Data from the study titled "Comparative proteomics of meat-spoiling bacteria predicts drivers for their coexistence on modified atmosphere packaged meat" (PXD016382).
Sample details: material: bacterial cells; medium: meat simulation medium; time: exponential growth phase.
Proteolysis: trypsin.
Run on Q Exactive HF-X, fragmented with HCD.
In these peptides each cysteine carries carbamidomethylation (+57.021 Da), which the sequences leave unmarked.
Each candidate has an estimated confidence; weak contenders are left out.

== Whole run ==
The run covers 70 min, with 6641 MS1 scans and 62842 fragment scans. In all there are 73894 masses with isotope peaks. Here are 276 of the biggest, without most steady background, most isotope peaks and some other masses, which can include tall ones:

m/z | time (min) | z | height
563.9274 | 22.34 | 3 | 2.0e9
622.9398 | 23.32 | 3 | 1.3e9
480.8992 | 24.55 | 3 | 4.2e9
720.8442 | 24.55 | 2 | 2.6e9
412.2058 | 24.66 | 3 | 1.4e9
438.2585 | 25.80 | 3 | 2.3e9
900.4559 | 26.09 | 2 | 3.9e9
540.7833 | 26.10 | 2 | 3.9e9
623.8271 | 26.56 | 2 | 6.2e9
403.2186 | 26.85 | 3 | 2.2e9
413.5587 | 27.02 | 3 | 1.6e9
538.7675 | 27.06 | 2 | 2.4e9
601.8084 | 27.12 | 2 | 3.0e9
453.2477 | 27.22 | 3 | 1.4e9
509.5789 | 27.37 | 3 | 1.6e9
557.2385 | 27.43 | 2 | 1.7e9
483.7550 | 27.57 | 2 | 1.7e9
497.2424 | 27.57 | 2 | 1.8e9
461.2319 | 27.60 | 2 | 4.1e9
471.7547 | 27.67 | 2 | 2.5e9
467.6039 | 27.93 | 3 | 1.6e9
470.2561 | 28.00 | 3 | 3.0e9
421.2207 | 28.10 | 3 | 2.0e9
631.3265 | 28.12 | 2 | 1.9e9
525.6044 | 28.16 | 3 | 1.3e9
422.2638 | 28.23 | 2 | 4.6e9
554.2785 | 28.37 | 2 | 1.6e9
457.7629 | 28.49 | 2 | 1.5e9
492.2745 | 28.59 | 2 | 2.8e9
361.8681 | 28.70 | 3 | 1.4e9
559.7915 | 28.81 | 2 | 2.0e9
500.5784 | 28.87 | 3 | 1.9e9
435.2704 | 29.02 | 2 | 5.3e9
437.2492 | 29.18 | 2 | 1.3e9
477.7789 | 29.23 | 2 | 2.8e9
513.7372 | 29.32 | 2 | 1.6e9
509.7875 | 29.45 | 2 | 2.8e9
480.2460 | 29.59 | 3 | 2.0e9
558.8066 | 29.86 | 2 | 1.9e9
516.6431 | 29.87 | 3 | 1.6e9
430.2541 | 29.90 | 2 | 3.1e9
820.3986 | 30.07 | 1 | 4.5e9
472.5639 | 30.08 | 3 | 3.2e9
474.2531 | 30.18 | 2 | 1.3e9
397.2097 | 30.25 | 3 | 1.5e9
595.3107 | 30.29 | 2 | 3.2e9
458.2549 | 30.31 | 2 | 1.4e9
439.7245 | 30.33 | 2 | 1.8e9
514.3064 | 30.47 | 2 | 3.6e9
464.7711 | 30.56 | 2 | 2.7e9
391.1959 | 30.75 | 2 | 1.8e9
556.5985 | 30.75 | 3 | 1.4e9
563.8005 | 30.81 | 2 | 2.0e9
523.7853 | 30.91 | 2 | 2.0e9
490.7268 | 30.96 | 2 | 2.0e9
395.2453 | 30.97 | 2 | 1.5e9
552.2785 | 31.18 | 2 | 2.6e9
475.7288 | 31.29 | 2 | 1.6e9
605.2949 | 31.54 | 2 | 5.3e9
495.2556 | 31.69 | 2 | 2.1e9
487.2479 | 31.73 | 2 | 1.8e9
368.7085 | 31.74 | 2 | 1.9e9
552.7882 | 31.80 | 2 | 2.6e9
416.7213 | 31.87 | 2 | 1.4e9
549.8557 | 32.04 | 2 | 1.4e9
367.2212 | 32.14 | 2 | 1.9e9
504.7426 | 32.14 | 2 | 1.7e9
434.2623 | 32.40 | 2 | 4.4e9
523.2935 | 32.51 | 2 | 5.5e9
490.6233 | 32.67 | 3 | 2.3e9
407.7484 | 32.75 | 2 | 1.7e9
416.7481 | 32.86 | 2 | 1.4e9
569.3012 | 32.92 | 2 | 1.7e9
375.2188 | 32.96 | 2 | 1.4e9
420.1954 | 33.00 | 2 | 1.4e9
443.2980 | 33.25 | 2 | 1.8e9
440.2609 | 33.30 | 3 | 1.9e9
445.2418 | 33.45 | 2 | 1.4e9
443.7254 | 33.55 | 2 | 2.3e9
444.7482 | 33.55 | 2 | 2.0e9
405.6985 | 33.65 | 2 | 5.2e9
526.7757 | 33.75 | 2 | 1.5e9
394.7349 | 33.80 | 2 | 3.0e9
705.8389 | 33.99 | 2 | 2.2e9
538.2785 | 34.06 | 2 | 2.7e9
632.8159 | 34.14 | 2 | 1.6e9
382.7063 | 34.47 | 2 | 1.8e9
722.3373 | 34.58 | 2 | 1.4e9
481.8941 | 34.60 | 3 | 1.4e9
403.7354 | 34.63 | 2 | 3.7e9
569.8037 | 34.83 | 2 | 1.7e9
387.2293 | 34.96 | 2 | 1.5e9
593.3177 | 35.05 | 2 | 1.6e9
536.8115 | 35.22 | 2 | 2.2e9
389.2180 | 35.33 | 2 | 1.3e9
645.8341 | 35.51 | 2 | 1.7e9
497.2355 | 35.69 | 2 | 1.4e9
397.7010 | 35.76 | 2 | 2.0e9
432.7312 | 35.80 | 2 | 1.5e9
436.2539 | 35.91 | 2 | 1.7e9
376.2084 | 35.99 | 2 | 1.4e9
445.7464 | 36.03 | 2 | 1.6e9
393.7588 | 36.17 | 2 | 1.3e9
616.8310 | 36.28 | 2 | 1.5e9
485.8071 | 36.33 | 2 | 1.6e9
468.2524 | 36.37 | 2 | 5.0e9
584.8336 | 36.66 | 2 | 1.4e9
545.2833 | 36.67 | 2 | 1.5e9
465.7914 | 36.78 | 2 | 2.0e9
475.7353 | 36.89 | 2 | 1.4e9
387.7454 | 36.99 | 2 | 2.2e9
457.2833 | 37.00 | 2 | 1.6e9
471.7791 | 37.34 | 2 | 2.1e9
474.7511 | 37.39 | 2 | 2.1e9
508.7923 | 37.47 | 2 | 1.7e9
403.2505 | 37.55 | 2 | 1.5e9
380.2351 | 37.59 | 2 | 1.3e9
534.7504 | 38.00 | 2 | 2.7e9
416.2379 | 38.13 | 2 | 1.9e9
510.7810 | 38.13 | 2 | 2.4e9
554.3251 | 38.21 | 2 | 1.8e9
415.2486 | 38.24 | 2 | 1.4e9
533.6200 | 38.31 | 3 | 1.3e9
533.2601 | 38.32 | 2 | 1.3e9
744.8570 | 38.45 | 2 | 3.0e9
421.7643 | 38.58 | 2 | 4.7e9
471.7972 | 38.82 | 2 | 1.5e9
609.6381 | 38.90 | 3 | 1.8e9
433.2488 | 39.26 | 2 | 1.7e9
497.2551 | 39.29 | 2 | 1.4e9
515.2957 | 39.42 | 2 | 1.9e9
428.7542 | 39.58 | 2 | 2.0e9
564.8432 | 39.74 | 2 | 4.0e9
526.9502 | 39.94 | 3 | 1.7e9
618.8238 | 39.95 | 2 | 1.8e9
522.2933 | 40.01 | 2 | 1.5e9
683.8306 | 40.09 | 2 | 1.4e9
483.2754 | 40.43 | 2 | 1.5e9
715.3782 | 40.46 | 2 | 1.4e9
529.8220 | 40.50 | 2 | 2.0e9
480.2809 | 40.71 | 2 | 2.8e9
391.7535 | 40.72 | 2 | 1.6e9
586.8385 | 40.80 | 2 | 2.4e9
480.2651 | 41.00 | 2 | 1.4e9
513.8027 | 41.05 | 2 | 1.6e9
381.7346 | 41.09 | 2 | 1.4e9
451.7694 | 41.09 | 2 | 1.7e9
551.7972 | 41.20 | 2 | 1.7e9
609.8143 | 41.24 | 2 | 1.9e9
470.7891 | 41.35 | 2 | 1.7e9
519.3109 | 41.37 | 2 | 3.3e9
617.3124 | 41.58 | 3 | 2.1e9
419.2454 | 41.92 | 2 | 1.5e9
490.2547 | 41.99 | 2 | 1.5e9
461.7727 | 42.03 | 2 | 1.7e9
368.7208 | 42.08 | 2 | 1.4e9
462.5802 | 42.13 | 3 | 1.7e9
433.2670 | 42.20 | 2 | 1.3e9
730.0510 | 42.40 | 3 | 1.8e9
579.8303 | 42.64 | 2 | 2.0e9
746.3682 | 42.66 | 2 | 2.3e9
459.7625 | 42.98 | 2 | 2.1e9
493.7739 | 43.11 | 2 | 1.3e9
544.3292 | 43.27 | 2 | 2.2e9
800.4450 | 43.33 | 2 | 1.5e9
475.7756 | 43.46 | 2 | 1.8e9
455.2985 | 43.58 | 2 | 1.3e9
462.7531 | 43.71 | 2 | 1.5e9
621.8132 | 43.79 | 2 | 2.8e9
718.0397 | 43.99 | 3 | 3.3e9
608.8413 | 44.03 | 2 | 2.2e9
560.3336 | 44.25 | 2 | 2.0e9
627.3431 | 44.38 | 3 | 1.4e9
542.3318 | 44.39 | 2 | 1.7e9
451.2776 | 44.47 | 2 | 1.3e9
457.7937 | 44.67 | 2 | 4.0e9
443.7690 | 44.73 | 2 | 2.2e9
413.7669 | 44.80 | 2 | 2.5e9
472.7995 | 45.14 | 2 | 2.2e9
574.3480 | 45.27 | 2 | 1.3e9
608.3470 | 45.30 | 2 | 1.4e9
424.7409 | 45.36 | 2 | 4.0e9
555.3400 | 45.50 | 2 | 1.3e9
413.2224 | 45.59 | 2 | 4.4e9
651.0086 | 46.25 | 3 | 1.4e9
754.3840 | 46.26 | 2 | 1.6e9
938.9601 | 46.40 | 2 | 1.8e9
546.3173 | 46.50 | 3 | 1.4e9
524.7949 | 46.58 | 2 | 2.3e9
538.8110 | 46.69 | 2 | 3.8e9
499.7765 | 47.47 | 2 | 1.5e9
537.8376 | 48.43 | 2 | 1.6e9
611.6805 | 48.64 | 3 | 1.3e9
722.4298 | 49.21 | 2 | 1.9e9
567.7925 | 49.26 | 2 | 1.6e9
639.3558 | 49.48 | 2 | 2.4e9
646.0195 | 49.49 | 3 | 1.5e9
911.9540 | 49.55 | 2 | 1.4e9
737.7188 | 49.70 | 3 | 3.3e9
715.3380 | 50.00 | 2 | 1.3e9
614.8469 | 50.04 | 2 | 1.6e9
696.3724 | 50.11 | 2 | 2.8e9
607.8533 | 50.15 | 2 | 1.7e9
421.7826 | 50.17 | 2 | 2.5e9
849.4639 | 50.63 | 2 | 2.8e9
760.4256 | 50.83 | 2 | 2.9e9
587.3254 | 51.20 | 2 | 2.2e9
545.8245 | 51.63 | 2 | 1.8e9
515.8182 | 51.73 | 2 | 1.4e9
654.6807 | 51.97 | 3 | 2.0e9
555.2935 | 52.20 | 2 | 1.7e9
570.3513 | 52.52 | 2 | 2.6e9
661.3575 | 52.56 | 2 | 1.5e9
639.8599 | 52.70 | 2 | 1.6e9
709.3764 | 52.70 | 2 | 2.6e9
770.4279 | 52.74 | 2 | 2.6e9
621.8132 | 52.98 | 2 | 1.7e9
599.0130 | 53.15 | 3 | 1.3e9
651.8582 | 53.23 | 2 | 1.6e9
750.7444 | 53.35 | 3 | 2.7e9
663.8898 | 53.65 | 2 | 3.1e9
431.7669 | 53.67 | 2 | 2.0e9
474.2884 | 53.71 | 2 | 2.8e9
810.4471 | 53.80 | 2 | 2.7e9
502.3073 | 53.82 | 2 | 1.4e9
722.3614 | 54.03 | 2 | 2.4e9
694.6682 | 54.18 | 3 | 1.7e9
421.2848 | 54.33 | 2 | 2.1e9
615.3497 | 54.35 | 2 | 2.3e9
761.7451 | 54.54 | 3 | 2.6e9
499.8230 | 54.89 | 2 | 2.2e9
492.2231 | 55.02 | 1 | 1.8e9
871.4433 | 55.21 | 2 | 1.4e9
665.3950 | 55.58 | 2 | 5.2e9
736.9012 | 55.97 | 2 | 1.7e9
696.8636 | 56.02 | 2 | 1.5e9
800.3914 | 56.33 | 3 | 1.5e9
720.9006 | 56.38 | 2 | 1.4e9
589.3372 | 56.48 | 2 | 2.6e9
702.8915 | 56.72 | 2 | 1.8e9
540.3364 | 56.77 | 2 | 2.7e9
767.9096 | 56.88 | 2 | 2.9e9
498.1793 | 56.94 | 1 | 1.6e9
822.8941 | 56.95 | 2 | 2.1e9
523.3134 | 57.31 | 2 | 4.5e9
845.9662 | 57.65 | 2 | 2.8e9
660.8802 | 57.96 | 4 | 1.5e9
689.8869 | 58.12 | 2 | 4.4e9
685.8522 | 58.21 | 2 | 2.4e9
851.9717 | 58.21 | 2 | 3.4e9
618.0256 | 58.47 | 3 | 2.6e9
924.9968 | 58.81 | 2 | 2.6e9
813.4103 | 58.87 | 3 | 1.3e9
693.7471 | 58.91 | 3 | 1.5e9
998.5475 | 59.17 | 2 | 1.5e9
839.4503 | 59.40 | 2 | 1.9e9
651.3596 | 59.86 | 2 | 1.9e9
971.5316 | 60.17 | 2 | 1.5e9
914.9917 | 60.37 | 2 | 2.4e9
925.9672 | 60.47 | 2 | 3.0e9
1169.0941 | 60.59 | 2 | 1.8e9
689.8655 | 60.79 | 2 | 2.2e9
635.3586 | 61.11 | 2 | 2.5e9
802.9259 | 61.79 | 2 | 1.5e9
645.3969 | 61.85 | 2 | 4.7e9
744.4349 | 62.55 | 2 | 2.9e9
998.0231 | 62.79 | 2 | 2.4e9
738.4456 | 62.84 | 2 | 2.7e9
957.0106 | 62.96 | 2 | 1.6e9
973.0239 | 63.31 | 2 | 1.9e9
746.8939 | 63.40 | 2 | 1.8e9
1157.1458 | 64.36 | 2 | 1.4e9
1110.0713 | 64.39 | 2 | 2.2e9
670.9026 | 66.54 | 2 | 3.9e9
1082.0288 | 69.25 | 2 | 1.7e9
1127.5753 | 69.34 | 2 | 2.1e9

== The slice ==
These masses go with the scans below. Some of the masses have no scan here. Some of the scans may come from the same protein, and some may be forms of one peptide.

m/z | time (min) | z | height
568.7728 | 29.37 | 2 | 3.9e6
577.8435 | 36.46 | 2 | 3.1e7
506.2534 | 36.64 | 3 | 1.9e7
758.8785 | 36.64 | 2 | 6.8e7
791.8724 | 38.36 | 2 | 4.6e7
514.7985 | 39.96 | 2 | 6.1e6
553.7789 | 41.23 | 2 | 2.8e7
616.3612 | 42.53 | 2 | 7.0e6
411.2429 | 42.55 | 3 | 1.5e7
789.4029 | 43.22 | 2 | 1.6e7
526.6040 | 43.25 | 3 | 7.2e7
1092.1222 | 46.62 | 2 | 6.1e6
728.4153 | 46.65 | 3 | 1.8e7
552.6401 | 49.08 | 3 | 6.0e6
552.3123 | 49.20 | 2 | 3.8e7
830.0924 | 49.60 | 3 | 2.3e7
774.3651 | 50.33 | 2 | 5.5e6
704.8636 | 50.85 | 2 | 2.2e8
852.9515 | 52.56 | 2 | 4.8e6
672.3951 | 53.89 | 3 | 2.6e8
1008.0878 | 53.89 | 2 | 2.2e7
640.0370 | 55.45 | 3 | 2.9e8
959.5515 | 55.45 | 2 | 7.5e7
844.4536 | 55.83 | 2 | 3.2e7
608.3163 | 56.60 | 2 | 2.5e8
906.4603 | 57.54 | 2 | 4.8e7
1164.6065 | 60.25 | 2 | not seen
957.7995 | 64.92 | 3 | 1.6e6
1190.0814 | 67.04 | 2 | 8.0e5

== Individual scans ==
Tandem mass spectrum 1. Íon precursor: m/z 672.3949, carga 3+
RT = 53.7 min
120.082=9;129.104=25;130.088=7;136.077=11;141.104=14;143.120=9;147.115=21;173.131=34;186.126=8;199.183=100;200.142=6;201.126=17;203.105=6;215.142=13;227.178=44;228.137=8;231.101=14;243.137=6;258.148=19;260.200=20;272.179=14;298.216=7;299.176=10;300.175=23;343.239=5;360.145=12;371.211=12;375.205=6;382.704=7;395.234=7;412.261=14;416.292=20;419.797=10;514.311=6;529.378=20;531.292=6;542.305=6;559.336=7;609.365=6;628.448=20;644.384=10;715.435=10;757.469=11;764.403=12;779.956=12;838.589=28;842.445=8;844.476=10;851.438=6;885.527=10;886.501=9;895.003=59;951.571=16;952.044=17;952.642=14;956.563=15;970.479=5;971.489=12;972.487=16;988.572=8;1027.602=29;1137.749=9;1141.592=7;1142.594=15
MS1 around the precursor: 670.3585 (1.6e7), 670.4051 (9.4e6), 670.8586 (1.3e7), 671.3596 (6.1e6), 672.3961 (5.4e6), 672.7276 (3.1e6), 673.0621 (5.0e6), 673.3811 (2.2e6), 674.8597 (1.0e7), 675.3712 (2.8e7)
Plausible peptides:
#1 ILTEEYEGKNPLVIGVLK (confidence 99%)
From: Hypoxanthine phosphoribosyltransferase (hpt, A0AAW9K293)
Peak identities:
ion	m/z
a2	199.183
y16++	895.003
b2	227.178
y8	838.589
y1-H2O	129.104
y1	147.115
y2	260.200
y5	529.378
y4	416.292
y6	628.448
TE internal	231.101
LT internal	215.142
y14++	779.956
TEE internal	360.145
immonium Y	136.077
y8++	419.797
y15++	844.476
y13++	715.435
y11	1137.749
GK internal	186.126
y1-NH3	130.088
TE-CO internal	203.105

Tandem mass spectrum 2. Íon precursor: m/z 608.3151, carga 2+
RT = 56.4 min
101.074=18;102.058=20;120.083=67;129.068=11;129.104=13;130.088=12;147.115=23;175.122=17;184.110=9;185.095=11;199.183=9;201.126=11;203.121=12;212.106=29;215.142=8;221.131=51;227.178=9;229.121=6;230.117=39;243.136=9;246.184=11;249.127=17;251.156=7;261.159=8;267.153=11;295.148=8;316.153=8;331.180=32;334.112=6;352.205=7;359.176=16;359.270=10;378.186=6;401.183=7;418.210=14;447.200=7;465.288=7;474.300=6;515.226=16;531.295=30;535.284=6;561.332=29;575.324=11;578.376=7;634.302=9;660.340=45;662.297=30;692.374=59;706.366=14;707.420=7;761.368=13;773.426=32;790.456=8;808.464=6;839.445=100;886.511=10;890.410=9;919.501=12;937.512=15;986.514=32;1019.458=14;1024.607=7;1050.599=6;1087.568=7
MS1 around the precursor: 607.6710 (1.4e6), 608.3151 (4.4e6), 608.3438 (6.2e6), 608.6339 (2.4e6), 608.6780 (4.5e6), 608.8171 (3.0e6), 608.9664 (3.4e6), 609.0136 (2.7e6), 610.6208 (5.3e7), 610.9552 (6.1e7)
Plausible peptides:
#1 GATFFMSDLVK (confidence 99%)
From: Hypoxanthine phosphoribosyltransferase (hpt, A0AAW9K293)
Peak identities:
ion	m/z
y7	839.445
immonium F	120.083
y6	692.374
TF-CO internal	221.131
b3	230.117
y8	986.514
y5	561.332
b3-H2O	212.106
y1	147.115
a2	101.074
TF internal	249.127
b4-H2O	359.176
y1-H2O	129.104
y1-NH3	130.088
FF-CO internal	267.153
y2	246.184
DL-CO internal	201.126
b2	129.068
y3	359.270
FF internal	295.148
SDL internal	316.153
MSDL internal	447.200
y9	1087.568
y9-H2O++	535.284
y4	474.300
DL internal	229.121
MSD internal	334.112
Probable co-eluting peptide: IHTIIETELLEIQDR (3+), giving y1 175.122, b3 352.205, y3 418.210, b4 465.288, y4 531.295, b5 578.376, y5 660.340, b6 707.420, y6 773.426, b7 808.464, y7 886.511, b8 937.512, b9 1050.599

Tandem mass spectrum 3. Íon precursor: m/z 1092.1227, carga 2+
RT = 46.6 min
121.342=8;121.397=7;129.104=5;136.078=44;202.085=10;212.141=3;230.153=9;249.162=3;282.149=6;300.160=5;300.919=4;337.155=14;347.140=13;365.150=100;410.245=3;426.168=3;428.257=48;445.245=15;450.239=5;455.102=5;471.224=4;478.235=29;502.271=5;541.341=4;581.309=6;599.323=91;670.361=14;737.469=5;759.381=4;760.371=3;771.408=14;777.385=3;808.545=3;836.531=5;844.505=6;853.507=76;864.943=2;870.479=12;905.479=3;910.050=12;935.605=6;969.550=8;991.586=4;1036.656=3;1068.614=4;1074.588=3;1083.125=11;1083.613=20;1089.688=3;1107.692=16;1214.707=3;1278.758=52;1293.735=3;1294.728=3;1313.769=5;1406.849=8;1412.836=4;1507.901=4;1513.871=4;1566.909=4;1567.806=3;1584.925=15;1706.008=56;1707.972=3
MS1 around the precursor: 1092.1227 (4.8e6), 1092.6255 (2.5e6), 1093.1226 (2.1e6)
Plausible peptides:
#1 NSYIPTTKPIVVVTAPGPGSGK (confidence 99%)
From: DUF1846 domain-containing protein (RAK27_14905, A0AAW9JT05)
Peak identities:
ion	m/z
b3	365.150
y7	599.323
y18++	853.507
y18	1706.008
y14	1278.758
PTTK internal	428.257
immonium Y	136.078
b4	478.235
p-NH3++	1083.613
b15	1584.925
y5	445.245
y9	771.408
y8	670.361
a3	337.155
b3-H2O	347.140
y10	870.479
y19++	910.050
p-H2O++	1083.125
b2	202.085
TK internal	230.153
y11	969.550
y15	1406.849
y18-H2O++	844.505
y7-H2O	581.309
PTT-H2O internal	282.149
y6	502.271
b12	1313.769
PTT internal	300.160
a4	450.239
y1-H2O	129.104
b13	1412.836
y16	1507.901
b7-H2O	759.381
y20++	991.586
b15-H2O	1566.909
y12	1068.614
b14	1513.871
b7	777.385
b8	905.479
TK-H2O internal	212.141

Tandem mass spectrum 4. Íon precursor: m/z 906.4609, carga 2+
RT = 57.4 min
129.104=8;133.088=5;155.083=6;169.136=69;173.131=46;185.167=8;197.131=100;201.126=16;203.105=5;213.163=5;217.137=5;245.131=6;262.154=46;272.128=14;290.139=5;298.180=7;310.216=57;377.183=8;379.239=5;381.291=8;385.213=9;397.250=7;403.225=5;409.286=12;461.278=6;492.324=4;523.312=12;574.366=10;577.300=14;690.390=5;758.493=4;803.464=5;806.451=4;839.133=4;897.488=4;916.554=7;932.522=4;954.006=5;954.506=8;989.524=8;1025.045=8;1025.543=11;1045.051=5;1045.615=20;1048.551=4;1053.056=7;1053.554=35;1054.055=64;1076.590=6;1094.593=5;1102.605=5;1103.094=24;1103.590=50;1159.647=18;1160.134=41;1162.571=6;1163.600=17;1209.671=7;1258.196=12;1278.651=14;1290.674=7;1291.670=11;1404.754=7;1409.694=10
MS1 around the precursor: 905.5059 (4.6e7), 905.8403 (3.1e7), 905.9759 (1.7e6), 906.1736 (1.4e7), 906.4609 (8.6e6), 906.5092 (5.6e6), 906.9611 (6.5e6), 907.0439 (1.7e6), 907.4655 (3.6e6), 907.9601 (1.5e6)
Plausible peptides:
#1 TTSLMDSCSAAILNSLK (confidence 90%)
From: DUF1846 domain-containing protein (RAK27_14905, A0AAW9JT05)
Peak identities:
ion	m/z
y12	1278.651
b3-H2O	272.128
y5	574.366
y13	1409.694
b4-H2O	385.213
y1-H2O	129.104
y9	916.554
y4	461.278
y10	1076.590
b2	203.105
b3	290.139
b4	403.225
y7	758.493

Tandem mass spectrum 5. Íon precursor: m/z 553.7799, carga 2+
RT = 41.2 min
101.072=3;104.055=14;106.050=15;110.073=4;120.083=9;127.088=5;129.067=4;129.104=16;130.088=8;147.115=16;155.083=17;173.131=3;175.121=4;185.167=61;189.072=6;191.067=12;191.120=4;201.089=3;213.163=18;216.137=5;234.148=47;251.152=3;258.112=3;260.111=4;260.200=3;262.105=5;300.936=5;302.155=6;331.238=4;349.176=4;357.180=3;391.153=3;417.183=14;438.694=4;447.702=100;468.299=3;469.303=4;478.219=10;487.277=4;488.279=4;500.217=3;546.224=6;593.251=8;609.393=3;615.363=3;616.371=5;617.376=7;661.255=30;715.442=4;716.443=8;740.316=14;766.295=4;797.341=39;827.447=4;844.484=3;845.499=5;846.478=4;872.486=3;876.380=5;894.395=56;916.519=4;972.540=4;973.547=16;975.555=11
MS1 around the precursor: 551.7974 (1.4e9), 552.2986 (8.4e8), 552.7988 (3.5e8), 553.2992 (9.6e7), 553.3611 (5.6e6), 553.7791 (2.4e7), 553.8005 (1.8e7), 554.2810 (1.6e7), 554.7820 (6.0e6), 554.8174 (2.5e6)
Plausible peptides:
#1 VLPGFDEDSK (confidence 99%)
From: DUF1846 domain-containing protein (RAK27_14905, A0AAW9JT05)
Peak identities:
ion	m/z
y8++	447.702
a2	185.167
y8	894.395
y2	234.148
y7	797.341
PGFDED internal	661.255
b2	213.163
PG internal	155.083
y1-H2O	129.104
y1	147.115
y6	740.316
PGFD internal	417.183
y4	478.219
immonium F	120.083
y5	593.251
y1-NH3	130.088
PGFDE internal	546.224
PGF internal	302.155
y2-H2O	216.137
y8-H2O	876.380
PG-CO internal	127.088
y3	349.176
y8-H2O++	438.694

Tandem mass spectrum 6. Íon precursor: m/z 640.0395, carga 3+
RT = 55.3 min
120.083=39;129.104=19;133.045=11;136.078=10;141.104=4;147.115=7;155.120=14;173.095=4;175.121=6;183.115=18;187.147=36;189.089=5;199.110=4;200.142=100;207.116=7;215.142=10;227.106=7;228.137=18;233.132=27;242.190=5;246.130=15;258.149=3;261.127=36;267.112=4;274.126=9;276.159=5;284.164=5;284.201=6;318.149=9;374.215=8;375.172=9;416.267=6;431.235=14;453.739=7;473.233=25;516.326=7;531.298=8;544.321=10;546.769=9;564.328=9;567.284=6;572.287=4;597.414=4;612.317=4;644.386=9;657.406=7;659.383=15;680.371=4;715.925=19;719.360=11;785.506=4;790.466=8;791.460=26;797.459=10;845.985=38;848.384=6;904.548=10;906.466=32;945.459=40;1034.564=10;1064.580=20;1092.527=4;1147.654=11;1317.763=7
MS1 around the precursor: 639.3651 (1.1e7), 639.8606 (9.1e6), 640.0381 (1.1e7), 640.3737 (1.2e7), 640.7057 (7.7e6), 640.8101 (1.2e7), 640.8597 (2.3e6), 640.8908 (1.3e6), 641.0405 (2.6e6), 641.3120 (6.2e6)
Plausible peptides:
#1 NLPYIGILKPEIYQEK (confidence 99%)
From: Hypoxanthine phosphoribosyltransferase (hpt, A0AAW9K293)
Peak identities:
ion	m/z
a2	200.142
y14++	845.985
y7	906.466
y1-H2O	129.104
y12++	715.925
b2	228.137
y11++	659.383
PYIG internal	431.235
y9	1147.654
y13++	797.459
PYIGI internal	544.321
immonium Y	136.078
y8	1034.564
y14+++	564.328
LPY internal	374.215
PYIGIL internal	657.406
y11	1317.763
y7++	453.739
y1	147.115
IGI internal	284.201
y4	567.284
y2	276.159
y5	680.371
y2-H2O	258.149
Probable co-eluting peptide: TSFPEFSFYR (2+), giving y1 175.121, b2 189.089, y4 572.287, y5 719.360, y7 945.459, y8 1092.527

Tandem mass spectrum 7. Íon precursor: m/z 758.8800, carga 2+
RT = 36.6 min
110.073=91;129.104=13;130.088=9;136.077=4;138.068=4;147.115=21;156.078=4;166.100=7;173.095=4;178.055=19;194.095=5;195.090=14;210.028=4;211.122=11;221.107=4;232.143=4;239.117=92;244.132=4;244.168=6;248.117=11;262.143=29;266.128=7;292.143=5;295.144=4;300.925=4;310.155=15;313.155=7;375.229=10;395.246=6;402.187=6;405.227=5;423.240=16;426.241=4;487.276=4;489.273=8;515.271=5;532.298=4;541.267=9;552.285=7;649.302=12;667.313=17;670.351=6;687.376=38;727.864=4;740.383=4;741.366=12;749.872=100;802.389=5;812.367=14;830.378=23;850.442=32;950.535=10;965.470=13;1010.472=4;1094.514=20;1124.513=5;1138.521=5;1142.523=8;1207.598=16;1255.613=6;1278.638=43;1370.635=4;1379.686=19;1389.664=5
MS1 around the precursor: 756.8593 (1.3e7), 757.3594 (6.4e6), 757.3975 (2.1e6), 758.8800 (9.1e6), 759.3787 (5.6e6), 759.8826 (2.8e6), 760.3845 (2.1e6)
Plausible peptides:
#1 HTAIEDYPTNIDK (confidence 99%)
From: DUF1846 domain-containing protein (RAK27_14905, A0AAW9JT05)
Peak identities:
ion	m/z
p-H2O++	749.872
b2	239.117
immonium H	110.073
y11	1278.638
y6	687.376
y7	850.442
y2	262.143
b7	830.378
y1	147.115
y9	1094.514
y12	1379.686
b6	667.313
b4	423.240
y10	1207.598
b3	310.155
b7-H2O	812.367
y8	965.470
y1-H2O	129.104
b6-H2O	649.302
a2	211.122
y3	375.229
PTNID internal	541.267
y1-NH3	130.088
b10	1142.523
y4	489.273
PTN internal	313.155
b5	552.285
y6-NH3	670.351
a4	395.246
b11	1255.613
a7	802.389
b10-H2O	1124.513
b4-H2O	405.227
b3-H2O	292.143
b9-H2O	1010.472
b12	1370.635
immonium Y	136.077
b2-H2O	221.107
PTN-H2O internal	295.144
y2-H2O	244.132
TA internal	173.095
PTNI internal	426.241

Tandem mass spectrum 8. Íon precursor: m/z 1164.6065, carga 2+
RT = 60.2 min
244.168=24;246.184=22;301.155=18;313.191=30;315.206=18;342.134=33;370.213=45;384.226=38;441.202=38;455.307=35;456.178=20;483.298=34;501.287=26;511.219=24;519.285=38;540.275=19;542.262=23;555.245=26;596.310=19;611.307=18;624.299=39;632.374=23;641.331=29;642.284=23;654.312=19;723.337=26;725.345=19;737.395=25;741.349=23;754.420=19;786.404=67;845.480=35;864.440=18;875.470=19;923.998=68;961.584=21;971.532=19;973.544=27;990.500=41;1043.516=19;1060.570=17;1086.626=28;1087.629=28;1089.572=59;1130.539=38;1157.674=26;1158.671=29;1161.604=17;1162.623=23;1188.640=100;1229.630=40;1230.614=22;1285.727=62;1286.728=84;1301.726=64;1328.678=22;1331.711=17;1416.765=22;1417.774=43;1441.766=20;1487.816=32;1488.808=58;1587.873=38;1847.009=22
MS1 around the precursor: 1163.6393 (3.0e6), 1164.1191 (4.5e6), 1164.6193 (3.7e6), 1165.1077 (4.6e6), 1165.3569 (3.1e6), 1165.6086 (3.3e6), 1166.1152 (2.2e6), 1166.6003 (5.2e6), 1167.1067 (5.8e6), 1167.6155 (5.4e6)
Plausible peptides: none found

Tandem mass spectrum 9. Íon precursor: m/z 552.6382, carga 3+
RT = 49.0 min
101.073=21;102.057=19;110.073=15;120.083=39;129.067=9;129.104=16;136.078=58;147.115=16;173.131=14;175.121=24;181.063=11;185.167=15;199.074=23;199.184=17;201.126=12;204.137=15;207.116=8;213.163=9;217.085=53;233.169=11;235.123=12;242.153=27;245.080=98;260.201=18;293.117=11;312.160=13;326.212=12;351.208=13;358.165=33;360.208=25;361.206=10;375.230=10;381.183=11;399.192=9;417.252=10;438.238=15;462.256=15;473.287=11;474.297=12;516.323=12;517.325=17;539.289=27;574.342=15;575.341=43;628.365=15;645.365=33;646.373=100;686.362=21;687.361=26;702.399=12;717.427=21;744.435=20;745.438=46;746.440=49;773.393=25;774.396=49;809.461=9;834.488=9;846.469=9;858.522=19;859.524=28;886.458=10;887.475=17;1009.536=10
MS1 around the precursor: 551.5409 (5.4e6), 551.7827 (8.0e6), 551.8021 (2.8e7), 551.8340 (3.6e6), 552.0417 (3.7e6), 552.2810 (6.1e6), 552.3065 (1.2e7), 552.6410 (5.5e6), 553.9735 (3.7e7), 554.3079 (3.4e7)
Plausible peptides:
#1 HPLNIAYEAATVDLK picked at isotope +1 (confidence 99%)
From: DUF1846 domain-containing protein (RAK27_14905, A0AAW9JT05)
Peak identities:
ion	m/z
b6	646.373
immonium Y	136.078
b5	575.341
y7	717.427
immonium E	102.057
y2	260.201
y1-H2O	129.104
y1	147.115
b4	462.256
b6-H2O	628.365
immonium H	110.073
y4	474.297
b2	235.123
y9	1009.536
y3	375.230
y8	846.469

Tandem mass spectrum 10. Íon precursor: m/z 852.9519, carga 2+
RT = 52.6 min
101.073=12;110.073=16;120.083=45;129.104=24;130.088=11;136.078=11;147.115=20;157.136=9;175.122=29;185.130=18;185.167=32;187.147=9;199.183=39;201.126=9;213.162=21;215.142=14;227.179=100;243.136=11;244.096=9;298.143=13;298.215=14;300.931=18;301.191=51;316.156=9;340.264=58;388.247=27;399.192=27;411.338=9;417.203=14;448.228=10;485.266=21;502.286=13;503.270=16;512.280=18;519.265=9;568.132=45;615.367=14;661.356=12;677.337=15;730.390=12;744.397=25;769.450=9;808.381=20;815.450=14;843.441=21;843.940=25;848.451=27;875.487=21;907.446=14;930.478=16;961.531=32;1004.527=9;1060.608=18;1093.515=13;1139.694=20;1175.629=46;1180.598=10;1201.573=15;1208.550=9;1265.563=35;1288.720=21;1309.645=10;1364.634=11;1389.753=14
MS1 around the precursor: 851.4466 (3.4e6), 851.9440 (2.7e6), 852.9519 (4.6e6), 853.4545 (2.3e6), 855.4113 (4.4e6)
Plausible peptides:
#1 LLLVGDGEVMSAAM(ox)PGK picked at isotope +1 (confidence 99%)
From: CDP-diacylglycerol--glycerol-3-phosphate 3-phosphatidyltransferase (pgsA, A0AAW9JSP7)
Peak identities:
ion	m/z
b2	227.179
b3	340.264
y3	301.191
a2	199.183
y13	1265.563
p-NH3++	843.940
y1-H2O	129.104
p-H2O++	843.441
y1	147.115
y8	808.381
y13-CH4SO	1201.573
y7	677.337
y9	907.446
y11	1093.515
y1-NH3	130.088
y14	1364.634
y4	448.228
y5	519.265
y12	1208.550

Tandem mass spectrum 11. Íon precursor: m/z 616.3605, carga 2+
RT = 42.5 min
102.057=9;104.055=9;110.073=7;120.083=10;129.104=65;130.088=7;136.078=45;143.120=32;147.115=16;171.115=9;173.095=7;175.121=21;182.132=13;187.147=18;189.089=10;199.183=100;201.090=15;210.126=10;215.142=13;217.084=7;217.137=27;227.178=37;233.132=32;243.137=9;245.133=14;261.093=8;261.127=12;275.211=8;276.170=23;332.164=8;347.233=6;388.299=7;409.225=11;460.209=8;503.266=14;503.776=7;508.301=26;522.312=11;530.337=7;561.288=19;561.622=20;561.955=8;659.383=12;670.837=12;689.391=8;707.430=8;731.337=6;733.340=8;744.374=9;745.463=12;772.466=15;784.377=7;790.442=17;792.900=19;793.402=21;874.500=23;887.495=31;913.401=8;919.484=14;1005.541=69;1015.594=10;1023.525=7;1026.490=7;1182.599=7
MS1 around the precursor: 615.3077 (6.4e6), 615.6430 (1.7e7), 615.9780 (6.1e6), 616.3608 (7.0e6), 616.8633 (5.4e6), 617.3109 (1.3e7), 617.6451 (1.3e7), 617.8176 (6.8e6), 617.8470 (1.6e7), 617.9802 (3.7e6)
Plausible peptides:
#1 LIMEEVELKK (confidence 99%)
From: DUF1846 domain-containing protein (RAK27_14905, A0AAW9JT05)
Peak identities:
ion	m/z
a2	199.183
y8	1005.541
y1-H2O	129.104
b2	227.178
y7	874.500
y1	147.115
immonium M	104.055
immonium E	102.057
y2	275.211
y1-NH3	130.088
y3	388.299
Probable co-eluting peptide: EAIETADGVTVK (2+), giving b2 201.090, y3 347.233, y7 689.391, y8 790.442, y9 919.484

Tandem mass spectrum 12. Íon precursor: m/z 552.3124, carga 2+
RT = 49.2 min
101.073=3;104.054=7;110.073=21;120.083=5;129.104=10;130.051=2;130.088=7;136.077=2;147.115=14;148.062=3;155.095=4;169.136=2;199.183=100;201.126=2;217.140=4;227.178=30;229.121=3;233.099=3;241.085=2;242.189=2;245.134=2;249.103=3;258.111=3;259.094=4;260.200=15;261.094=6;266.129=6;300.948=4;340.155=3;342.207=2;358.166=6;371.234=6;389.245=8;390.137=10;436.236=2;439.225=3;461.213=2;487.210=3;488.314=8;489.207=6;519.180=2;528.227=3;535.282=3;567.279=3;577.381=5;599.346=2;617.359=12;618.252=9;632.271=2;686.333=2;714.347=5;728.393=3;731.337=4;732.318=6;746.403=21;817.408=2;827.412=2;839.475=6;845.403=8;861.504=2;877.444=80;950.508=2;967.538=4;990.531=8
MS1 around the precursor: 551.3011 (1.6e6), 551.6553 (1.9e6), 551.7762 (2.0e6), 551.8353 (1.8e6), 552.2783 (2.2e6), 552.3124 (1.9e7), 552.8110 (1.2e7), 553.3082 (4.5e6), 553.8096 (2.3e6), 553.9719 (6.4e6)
Relative to scan 11, the neutral mass is about 128.10 Da lighter. Recurring here: scan 11's b2 and y1. Shifted by that mass: that scan's y3 to 260.200 (y2 here), y7 to 746.403 (y6 here), y8 to 877.444 (y7 here).
Plausible peptides:
#1 LIMEEVELK (confidence 99%)
From: DUF1846 domain-containing protein (RAK27_14905, A0AAW9JT05)
Peak identities:
ion	m/z
a2	199.183
y7	877.444
b2	227.178
y6	746.403
y2	260.200
y1	147.115
y5	617.359
y1-H2O	129.104
MEE internal	390.137
y8	990.531
y3	389.245
y4	488.314
immonium M	104.054
y1-NH3	130.088
ME internal	261.094
MEEV internal	489.207
y3-H2O	371.234
EEV internal	358.166
EE internal	259.094
IM-CO internal	217.140
ME-CO internal	233.099
EEV-H2O internal	340.155
EV internal	229.121
y6-H2O	728.393
y7++	439.225
EEVE internal	487.210
EV-CO internal	201.126
y2-H2O	242.189
VEL internal	342.207
EE-H2O internal	241.085
y5-H2O	599.346
IM internal	245.134

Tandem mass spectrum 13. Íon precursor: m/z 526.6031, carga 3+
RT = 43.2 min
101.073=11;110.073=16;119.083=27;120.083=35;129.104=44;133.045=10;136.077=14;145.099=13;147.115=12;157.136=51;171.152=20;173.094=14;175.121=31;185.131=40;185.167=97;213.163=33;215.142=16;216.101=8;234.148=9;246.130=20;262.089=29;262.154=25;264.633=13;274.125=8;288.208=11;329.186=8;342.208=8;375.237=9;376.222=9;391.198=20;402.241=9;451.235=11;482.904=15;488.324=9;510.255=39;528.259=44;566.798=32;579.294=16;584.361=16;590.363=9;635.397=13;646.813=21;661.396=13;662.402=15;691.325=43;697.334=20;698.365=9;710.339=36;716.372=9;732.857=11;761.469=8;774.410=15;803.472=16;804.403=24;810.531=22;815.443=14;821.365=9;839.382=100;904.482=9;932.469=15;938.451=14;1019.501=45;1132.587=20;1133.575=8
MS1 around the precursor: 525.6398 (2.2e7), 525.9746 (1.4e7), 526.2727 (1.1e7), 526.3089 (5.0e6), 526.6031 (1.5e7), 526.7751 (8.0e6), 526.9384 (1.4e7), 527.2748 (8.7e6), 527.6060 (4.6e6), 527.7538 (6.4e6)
Plausible peptides:
#1 LATCLSQLYHESR (confidence 99%)
From: DUF1846 domain-containing protein (RAK27_14905, A0AAW9JT05)
Peak identities:
ion	m/z
a2	157.136
y8	1019.501
y4	528.259
y5	691.325
b2	185.131
y8++	510.255
y9++	566.798
y1	175.121
y2	262.154
y6	804.403
y10++	646.813
y11++	697.334
y3	391.198
y9	1132.587
immonium H	110.073
y7	932.469
immonium Y	136.077
y4++	264.633
immonium Q	101.073
y12++	732.857
immonium C(cam)	133.045
LSQ internal	329.186
Probable co-eluting peptide: LVEMQFER (2+), giving b2 213.163, b3 342.208, y3 451.235, y4 579.294, y5 710.339, y6 839.382, y7 938.451

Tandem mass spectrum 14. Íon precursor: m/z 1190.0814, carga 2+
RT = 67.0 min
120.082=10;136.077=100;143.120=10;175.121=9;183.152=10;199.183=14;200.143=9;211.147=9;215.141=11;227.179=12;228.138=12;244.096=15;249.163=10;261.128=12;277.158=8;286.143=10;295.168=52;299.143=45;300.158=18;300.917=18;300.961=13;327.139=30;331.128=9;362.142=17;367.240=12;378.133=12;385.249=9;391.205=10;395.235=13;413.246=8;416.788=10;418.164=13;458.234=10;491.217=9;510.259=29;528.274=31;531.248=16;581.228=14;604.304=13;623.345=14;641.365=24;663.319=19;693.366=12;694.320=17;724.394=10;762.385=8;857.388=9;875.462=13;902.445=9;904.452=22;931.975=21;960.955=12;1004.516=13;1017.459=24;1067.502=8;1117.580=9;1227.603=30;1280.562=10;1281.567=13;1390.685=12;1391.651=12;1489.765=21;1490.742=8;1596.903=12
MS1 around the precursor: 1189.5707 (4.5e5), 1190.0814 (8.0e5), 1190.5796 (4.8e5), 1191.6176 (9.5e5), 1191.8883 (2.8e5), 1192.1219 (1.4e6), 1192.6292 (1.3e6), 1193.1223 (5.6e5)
Plausible peptides:
#1 ELGIDITCDPIYSSENLYYI picked at isotope +1 (confidence 90%)
From: DUF1846 domain-containing protein (RAK27_14905, A0AAW9JT05)
Peak identities:
ion	m/z
immonium Y	136.077
y2	295.168
b5	528.274
b11	1227.603
b5-H2O	510.259
b6	641.365
b9	1017.459
b3	300.158
b6-H2O	623.345
b4-H2O	395.235
SSEN internal	418.164
b12	1390.685
a2	215.141
GID internal	286.143
y3	458.234
b7-H2O	724.394
a4	385.249
SEN internal	331.128
b8	902.445
y2-H2O	277.158
b4	413.246

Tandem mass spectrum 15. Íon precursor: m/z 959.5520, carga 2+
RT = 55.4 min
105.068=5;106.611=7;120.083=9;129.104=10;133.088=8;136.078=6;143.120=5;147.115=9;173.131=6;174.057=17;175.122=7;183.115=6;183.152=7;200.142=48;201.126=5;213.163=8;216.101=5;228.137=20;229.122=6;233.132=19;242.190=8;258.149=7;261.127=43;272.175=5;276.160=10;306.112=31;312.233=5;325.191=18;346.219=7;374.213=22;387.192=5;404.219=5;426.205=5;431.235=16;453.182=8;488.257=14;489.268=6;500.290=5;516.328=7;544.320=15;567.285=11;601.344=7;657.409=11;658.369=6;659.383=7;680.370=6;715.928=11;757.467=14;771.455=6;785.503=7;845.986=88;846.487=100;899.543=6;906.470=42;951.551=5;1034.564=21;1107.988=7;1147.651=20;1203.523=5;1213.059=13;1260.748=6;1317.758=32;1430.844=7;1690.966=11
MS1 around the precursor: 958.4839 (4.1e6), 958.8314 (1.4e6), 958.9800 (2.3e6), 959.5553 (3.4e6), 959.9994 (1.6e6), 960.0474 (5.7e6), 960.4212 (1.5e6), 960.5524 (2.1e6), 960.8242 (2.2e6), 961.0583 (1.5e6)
Same neutral mass as scan 6, in a different charge state and at about the same time. Recurring here: scan 6's y5, y7, y8, y9, y11, y11++, y12++ and y14++.
Plausible peptides:
#1 NLPYIGILKPEIYQEK (confidence 99%)
From: Hypoxanthine phosphoribosyltransferase (hpt, A0AAW9K293)
Peak identities:
ion	m/z
y14++ isotope	846.487
y14++	845.986
a2	200.142
PY internal	261.127
y7	906.470
y11	1317.758
LPY internal	374.213
y8	1034.564
y9	1147.651
b2	228.137
PY-CO internal	233.132
b3	325.191
PYIG internal	431.235
PYIGI internal	544.320
b4	488.257
y4	567.285
PYIGIL internal	657.409
y14	1690.966
y12++	715.928
y2	276.160
y1-H2O	129.104
y1	147.115
LK internal	242.190
b5	601.344
y12	1430.844
y2-H2O	258.149
y11++	659.383
b6	658.369
immonium Y	136.078
y5	680.370
b7	771.455
y10	1260.748
y3	404.219
y3-NH3	387.192

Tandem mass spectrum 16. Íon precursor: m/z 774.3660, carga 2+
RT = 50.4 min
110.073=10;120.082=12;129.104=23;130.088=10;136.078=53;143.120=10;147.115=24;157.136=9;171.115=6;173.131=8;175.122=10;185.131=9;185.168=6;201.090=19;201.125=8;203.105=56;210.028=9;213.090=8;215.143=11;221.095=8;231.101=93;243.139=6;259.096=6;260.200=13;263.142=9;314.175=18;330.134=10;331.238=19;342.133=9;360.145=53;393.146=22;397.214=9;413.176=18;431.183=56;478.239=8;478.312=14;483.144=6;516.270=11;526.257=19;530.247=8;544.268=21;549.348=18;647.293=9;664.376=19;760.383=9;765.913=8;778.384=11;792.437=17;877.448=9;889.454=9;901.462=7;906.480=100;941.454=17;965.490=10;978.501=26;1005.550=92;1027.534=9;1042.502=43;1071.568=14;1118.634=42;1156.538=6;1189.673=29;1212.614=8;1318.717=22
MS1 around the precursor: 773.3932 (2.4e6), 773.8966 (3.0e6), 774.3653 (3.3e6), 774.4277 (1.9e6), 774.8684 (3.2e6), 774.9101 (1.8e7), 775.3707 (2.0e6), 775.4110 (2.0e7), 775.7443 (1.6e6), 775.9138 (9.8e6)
Plausible peptides:
#1 GDYGITYDM(ox)DILR (confidence 90%)
From: DUF1846 domain-containing protein (RAK27_14905, A0AAW9JT05)
Peak identities:
ion	m/z
immonium Y	136.078
y8	1042.502
y8-CH4SO	978.501
b4	393.146
y7	941.454
y6	778.384
y1	175.122
y7-CH4SO	877.448
y6-H2O	760.383
y10	1212.614
Probable co-eluting peptide: TEEALVNQDAFALK (2+), giving y1 147.115, b2 231.101, y2 260.200, y3 331.238, b3 360.145, b4 431.183, y4 478.312, b5 544.268, y5 549.348, y6 664.376, y7 792.437, y8 906.480, y9 1005.550, y10 1118.634, y11 1189.673, y12 1318.717

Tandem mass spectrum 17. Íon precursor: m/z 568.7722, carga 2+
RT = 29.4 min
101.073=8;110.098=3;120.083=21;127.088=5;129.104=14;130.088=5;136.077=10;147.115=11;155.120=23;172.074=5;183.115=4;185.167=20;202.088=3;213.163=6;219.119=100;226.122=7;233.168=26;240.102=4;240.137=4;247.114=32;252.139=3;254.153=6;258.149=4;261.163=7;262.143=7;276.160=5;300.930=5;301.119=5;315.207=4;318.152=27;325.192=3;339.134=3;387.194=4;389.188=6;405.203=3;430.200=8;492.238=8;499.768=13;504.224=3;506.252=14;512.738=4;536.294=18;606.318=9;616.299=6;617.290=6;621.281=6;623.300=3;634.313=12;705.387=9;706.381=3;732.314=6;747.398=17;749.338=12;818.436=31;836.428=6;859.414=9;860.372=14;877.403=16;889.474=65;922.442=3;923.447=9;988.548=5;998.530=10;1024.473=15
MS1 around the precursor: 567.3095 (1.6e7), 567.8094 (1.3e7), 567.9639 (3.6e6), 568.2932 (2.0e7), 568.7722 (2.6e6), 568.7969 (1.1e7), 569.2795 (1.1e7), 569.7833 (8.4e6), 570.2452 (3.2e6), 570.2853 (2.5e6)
Plausible peptides:
#1 GNEMVSSGEVK (confidence 80%)
From: Hypoxanthine phosphoribosyltransferase (hpt, A0AAW9K293), if the peptide is right
Peak identities:
ion	m/z
y1-H2O	129.104
y1	147.115
y6	606.318
y7	705.387
y8	836.428
b2	172.074
y1-NH3	130.088
b3	301.119

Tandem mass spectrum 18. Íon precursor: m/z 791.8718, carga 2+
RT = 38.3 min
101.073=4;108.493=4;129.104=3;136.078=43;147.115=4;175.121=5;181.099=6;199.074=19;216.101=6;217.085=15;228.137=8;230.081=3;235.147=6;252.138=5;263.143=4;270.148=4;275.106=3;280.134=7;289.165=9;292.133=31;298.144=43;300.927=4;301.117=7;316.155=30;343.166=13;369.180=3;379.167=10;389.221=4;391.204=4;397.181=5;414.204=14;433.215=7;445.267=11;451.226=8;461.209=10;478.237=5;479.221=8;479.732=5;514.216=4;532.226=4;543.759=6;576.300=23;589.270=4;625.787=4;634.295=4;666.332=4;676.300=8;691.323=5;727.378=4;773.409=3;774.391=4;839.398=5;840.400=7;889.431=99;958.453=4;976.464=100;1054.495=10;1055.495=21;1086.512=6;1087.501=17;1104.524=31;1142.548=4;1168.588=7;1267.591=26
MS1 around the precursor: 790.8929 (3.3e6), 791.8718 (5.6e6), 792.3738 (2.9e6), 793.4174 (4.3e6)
Plausible peptides:
#1 ESVYQSPTDMGVNR (confidence 99%)
From: DUF1846 domain-containing protein (RAK27_14905, A0AAW9JT05)
Peak identities:
ion	m/z
y9	976.464
y8	889.431
immonium Y	136.078
b3-H2O	298.144
y10	1104.524
YQ internal	292.133
b3	316.155
y11	1267.591
y5	576.300
b2-H2O	199.074
y10-NH3	1087.501
b2	217.085
YQS internal	379.167
b4-H2O	461.209
y2	289.165
b6-H2O	676.300
a4	451.226
b4	479.221
QS internal	216.101
y10-H2O	1086.512
VY-CO internal	235.147
y10-H2O++	543.759
SVYQ internal	478.237
y1	175.121
y9-H2O++	479.732
y6	691.323
VYQ internal	391.204
VY internal	263.143
immonium Q	101.073
y11-NH3++	625.787
y9-H2O	958.453
b5-H2O	589.270
y11++	634.295
Probable co-eluting peptide: LNDAISQSSFENQK (2+), giving y1 147.115, b2 228.137, b3 343.166, y3 389.221, b4 414.204, y7 839.398, y9 1054.495

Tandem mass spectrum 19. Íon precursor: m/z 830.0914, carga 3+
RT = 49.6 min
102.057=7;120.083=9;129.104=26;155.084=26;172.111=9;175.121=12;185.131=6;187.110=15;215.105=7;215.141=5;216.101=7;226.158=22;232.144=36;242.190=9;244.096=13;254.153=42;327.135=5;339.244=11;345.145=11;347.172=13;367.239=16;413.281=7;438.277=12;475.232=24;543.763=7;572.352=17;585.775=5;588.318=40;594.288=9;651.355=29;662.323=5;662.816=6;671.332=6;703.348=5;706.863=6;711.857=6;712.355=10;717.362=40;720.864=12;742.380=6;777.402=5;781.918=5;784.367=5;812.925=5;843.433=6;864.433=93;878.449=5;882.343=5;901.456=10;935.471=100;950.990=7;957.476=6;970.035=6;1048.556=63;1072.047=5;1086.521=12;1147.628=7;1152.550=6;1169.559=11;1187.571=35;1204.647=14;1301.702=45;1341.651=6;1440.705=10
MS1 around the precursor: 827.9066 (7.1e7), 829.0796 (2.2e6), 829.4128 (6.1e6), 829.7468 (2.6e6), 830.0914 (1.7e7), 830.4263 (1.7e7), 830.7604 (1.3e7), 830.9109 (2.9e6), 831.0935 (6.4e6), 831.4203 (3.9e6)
Plausible peptides:
#1 LKEQNETNETPGVIAFELQDGR (confidence 99%)
From: DUF1846 domain-containing protein (RAK27_14905, A0AAW9JT05)
Peak identities:
ion	m/z
y8	935.471
y7	864.433
y9	1048.556
y12	1301.702
PGV internal	254.153
y6	717.362
y5	588.318
y2	232.144
b10	1187.571
y12++	651.355
PG internal	155.084
y4	475.232
PGVI internal	367.239
y11	1204.647
NE internal	244.096
y3	347.172
b9	1086.521
y1	175.121
b13++	720.864
PGVIA internal	438.277
NET internal	345.145
b10-H2O	1169.559
b13-NH3++	712.355
b13	1440.705
b10++	594.288
b2	242.190
immonium F	120.083
TN internal	216.101
immonium E	102.057
y10	1147.628
b9++	543.763
b12	1341.651
b6	742.380
b13-H2O++	711.857
b7	843.433
b12-NH3++	662.816
IA internal	185.131
b12++	671.332
b8	957.476
b14++	777.402
b12-H2O++	662.323
NET-H2O internal	327.135
b10-NH3++	585.775
b15++	812.925

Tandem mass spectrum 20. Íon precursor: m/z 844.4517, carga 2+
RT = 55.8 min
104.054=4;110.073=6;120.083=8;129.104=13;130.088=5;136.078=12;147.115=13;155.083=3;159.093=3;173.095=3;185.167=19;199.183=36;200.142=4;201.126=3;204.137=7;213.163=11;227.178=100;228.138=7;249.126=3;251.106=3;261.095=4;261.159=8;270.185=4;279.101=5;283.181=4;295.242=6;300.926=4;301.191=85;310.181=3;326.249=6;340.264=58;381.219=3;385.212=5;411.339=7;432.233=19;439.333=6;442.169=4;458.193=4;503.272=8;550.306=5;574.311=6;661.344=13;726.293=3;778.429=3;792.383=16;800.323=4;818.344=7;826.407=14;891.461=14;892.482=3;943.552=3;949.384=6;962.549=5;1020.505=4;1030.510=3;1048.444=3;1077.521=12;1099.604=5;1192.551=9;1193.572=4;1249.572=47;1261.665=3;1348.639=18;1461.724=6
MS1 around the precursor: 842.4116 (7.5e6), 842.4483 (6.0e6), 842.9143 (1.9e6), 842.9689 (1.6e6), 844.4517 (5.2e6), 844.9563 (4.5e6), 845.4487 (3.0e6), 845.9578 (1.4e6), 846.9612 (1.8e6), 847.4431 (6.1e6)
Plausible peptides:
#1 LLLVGDGEVMSAAMPGK (confidence 85%)
#2 LLLVGDGEVM(ox)AAAMPGK (confidence 15%)
The evidence is split between these peptides.
From: CDP-diacylglycerol--glycerol-3-phosphate 3-phosphatidyltransferase (pgsA, A0AAW9JSP7)
Peak identities (top candidate):
ion	m/z
b2	227.178
y3	301.191
b3	340.264
y13	1249.572
a2	199.183
y4	432.233
LV-CO internal	185.167
y14	1348.639
y8	792.383
y9	891.461
y1	147.115
y7	661.344
y1-H2O	129.104
y11	1077.521
LV internal	213.163
y12	1192.551
y5	503.272
y2	204.137
a4	411.339
LLV internal	326.249
b4	439.333
y15	1461.724
y6	574.311
LVGD internal	385.212
y1-NH3	130.088
y3-H2O	283.181
LVG internal	270.185
y10	1020.505
immonium M	104.054
PG internal	155.083

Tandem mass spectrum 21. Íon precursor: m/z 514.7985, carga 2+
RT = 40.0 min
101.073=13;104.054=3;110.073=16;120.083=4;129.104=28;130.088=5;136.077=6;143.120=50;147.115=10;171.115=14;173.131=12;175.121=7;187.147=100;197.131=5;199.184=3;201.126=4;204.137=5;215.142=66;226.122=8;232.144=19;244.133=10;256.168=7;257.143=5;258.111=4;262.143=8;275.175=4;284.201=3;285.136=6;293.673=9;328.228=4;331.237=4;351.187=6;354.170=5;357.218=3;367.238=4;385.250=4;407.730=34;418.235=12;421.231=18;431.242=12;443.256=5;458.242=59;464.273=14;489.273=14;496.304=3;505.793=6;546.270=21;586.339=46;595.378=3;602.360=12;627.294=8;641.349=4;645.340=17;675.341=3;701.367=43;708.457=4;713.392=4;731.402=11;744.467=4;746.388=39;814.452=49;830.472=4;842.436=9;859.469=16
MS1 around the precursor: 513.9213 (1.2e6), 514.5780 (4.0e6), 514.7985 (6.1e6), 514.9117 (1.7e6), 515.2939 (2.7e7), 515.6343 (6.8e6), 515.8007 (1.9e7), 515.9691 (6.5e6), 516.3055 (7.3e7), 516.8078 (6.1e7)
Plausible peptides:
#1 TLLDKPEGR (confidence 99%)
From: Hypoxanthine phosphoribosyltransferase (hpt, A0AAW9K293)
Peak identities:
ion	m/z
a2	187.147
b2	215.142
y4	458.242
y7	814.452
y5	586.339
y6	701.367
y7++	407.730
y2	232.144
y8++	464.273
DK internal	244.133
y5++	293.673
y1	175.121
y6++	351.187
p-H2O++	505.793
b2-H2O	197.131
b4	443.256
b3	328.228
LDK internal	357.218

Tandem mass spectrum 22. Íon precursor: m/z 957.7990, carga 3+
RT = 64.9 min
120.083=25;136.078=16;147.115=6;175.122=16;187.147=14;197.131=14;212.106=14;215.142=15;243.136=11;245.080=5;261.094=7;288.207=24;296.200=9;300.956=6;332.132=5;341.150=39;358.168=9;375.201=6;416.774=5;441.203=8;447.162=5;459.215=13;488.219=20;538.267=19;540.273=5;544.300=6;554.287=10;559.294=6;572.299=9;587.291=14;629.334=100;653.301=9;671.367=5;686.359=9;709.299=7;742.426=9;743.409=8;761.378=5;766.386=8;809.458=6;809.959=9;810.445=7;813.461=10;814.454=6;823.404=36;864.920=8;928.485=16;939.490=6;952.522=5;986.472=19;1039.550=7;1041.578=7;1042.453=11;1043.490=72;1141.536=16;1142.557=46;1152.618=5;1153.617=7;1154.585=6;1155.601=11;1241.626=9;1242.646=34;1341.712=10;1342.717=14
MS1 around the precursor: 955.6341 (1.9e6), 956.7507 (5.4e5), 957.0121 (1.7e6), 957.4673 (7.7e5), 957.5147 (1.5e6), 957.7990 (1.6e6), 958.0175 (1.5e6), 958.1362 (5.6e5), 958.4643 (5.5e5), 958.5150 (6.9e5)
Plausible peptides:
#1 MEADYVGYLVPNEFVVGYGLDYAER picked at isotope +2 (confidence 98%)
From: Hypoxanthine phosphoribosyltransferase (hpt, A0AAW9K293)
Peak identities:
ion	m/z
y9	1043.490
y10	1142.557
PNE internal	341.150
y7	823.404
immonium F	120.083
PNEF internal	488.219
y4	538.267
y8	986.472
immonium Y	136.078
b10	1141.536
y1	175.122
PNEFV internal	587.291
b9	1042.453
y5	653.301
y11	1241.626
PNEFVV internal	686.359
y6	766.386
y15++	864.920
b6	709.299
b2	261.094
y3	375.201
b4	447.162
b3	332.132

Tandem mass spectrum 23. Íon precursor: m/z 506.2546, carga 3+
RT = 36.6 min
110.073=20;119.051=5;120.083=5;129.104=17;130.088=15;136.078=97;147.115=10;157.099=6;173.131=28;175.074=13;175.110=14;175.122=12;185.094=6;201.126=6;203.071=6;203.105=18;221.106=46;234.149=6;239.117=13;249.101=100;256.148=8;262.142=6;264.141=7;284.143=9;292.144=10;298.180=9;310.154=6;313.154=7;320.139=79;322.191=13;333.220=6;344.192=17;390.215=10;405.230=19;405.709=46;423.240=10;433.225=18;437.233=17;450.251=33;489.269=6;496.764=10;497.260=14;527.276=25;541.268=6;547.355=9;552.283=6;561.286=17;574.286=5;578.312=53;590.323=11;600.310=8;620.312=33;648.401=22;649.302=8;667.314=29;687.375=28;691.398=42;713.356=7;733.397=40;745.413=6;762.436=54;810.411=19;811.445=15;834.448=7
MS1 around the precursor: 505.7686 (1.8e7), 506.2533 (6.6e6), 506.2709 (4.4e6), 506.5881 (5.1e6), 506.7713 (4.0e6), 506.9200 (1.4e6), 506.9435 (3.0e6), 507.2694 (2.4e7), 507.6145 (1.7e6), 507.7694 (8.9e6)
Same neutral mass as scan 7, at another charge and at about the same time. Recurring here: scan 7's b3, b4, b5, b6, y1, y2, y4 and y6.
Plausible peptides:
#1 HTAIEDYPTNIDK (confidence 99%)
From: DUF1846 domain-containing protein (RAK27_14905, A0AAW9JT05)
Peak identities:
ion	m/z
immonium Y	136.078
b2-H2O	221.106
b6	667.314
y6	687.375
immonium H	110.073
b4-H2O	405.230
y1-H2O	129.104
y6++	344.192
y1-NH3	130.088
b2	239.117
y5	590.323
b4	423.240
y1	147.115
b3-H2O	292.144
b6-H2O	649.302
PTN internal	313.154
y4	489.269
b3	310.154
y2	262.142
b5	552.283
PTNID internal	541.268

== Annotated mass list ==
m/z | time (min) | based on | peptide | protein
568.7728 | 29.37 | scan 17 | GNEMVSSGEVK (uncertain) | hpt, if the peptide is right
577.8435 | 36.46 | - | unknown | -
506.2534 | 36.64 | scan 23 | HTAIEDYPTNIDK | DUF1846 domain-containing protein (A0AAW9JT05)
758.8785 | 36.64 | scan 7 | HTAIEDYPTNIDK | DUF1846 domain-containing protein (A0AAW9JT05)
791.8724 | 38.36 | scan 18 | ESVYQSPTDMGVNR | DUF1846 domain-containing protein (A0AAW9JT05)
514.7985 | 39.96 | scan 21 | TLLDKPEGR | hpt
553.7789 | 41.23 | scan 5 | VLPGFDEDSK | DUF1846 domain-containing protein (A0AAW9JT05)
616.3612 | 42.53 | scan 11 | LIMEEVELKK | DUF1846 domain-containing protein (A0AAW9JT05)
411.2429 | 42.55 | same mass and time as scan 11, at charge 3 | LIMEEVELKK | DUF1846 domain-containing protein (A0AAW9JT05)
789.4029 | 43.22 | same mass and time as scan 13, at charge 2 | LATCLSQLYHESR | DUF1846 domain-containing protein (A0AAW9JT05)
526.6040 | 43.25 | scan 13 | LATCLSQLYHESR | DUF1846 domain-containing protein (A0AAW9JT05)
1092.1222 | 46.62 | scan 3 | NSYIPTTKPIVVVTAPGPGSGK | DUF1846 domain-containing protein (A0AAW9JT05)
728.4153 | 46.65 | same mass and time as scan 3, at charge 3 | NSYIPTTKPIVVVTAPGPGSGK | DUF1846 domain-containing protein (A0AAW9JT05)
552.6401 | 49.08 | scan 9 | HPLNIAYEAATVDLK picked at isotope +1 | DUF1846 domain-containing protein (A0AAW9JT05)
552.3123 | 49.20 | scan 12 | LIMEEVELK | DUF1846 domain-containing protein (A0AAW9JT05)
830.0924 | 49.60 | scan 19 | LKEQNETNETPGVIAFELQDGR | DUF1846 domain-containing protein (A0AAW9JT05)
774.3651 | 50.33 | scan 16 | GDYGITYDM(ox)DILR | DUF1846 domain-containing protein (A0AAW9JT05)
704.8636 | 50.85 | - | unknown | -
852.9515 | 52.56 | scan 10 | LLLVGDGEVMSAAM(ox)PGK picked at isotope +1 | pgsA
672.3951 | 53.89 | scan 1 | ILTEEYEGKNPLVIGVLK | hpt
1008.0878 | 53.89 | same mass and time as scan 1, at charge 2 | ILTEEYEGKNPLVIGVLK | hpt
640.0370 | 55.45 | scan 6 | NLPYIGILKPEIYQEK | hpt
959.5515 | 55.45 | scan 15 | NLPYIGILKPEIYQEK | hpt
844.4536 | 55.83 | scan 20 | LLLVGDGEVMSAAMPGK | pgsA
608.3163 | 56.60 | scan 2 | GATFFMSDLVK | hpt
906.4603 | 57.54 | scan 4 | TTSLMDSCSAAILNSLK | DUF1846 domain-containing protein (A0AAW9JT05)
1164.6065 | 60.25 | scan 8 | unknown | -
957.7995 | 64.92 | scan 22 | MEADYVGYLVPNEFVVGYGLDYAER picked at isotope +2 | hpt
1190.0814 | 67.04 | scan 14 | ELGIDITCDPIYSSENLYYI picked at isotope +1 | DUF1846 domain-containing protein (A0AAW9JT05)

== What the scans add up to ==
- Scans 1, 2, 6, 15, 21 and 22: 5 peptides of Hypoxanthine phosphoribosyltransferase (hpt, A0AAW9K293). These scans cover residues 26-54, 127-135, 139-163 and 166-181 of its 181 residues. Scan 17 may belong here too.
- Scans 3, 4, 5, 7, 9, 11, 12, 13, 14, 16, 18, 19 and 23: 12 peptides of DUF1846 domain-containing protein (RAK27_14905, A0AAW9JT05). These scans cover residues 46-55, 84-96, 139-151, 161-195, 217-231, 272-285, 330-339, 355-376, 382-398 and 483-502 of its 502 residues.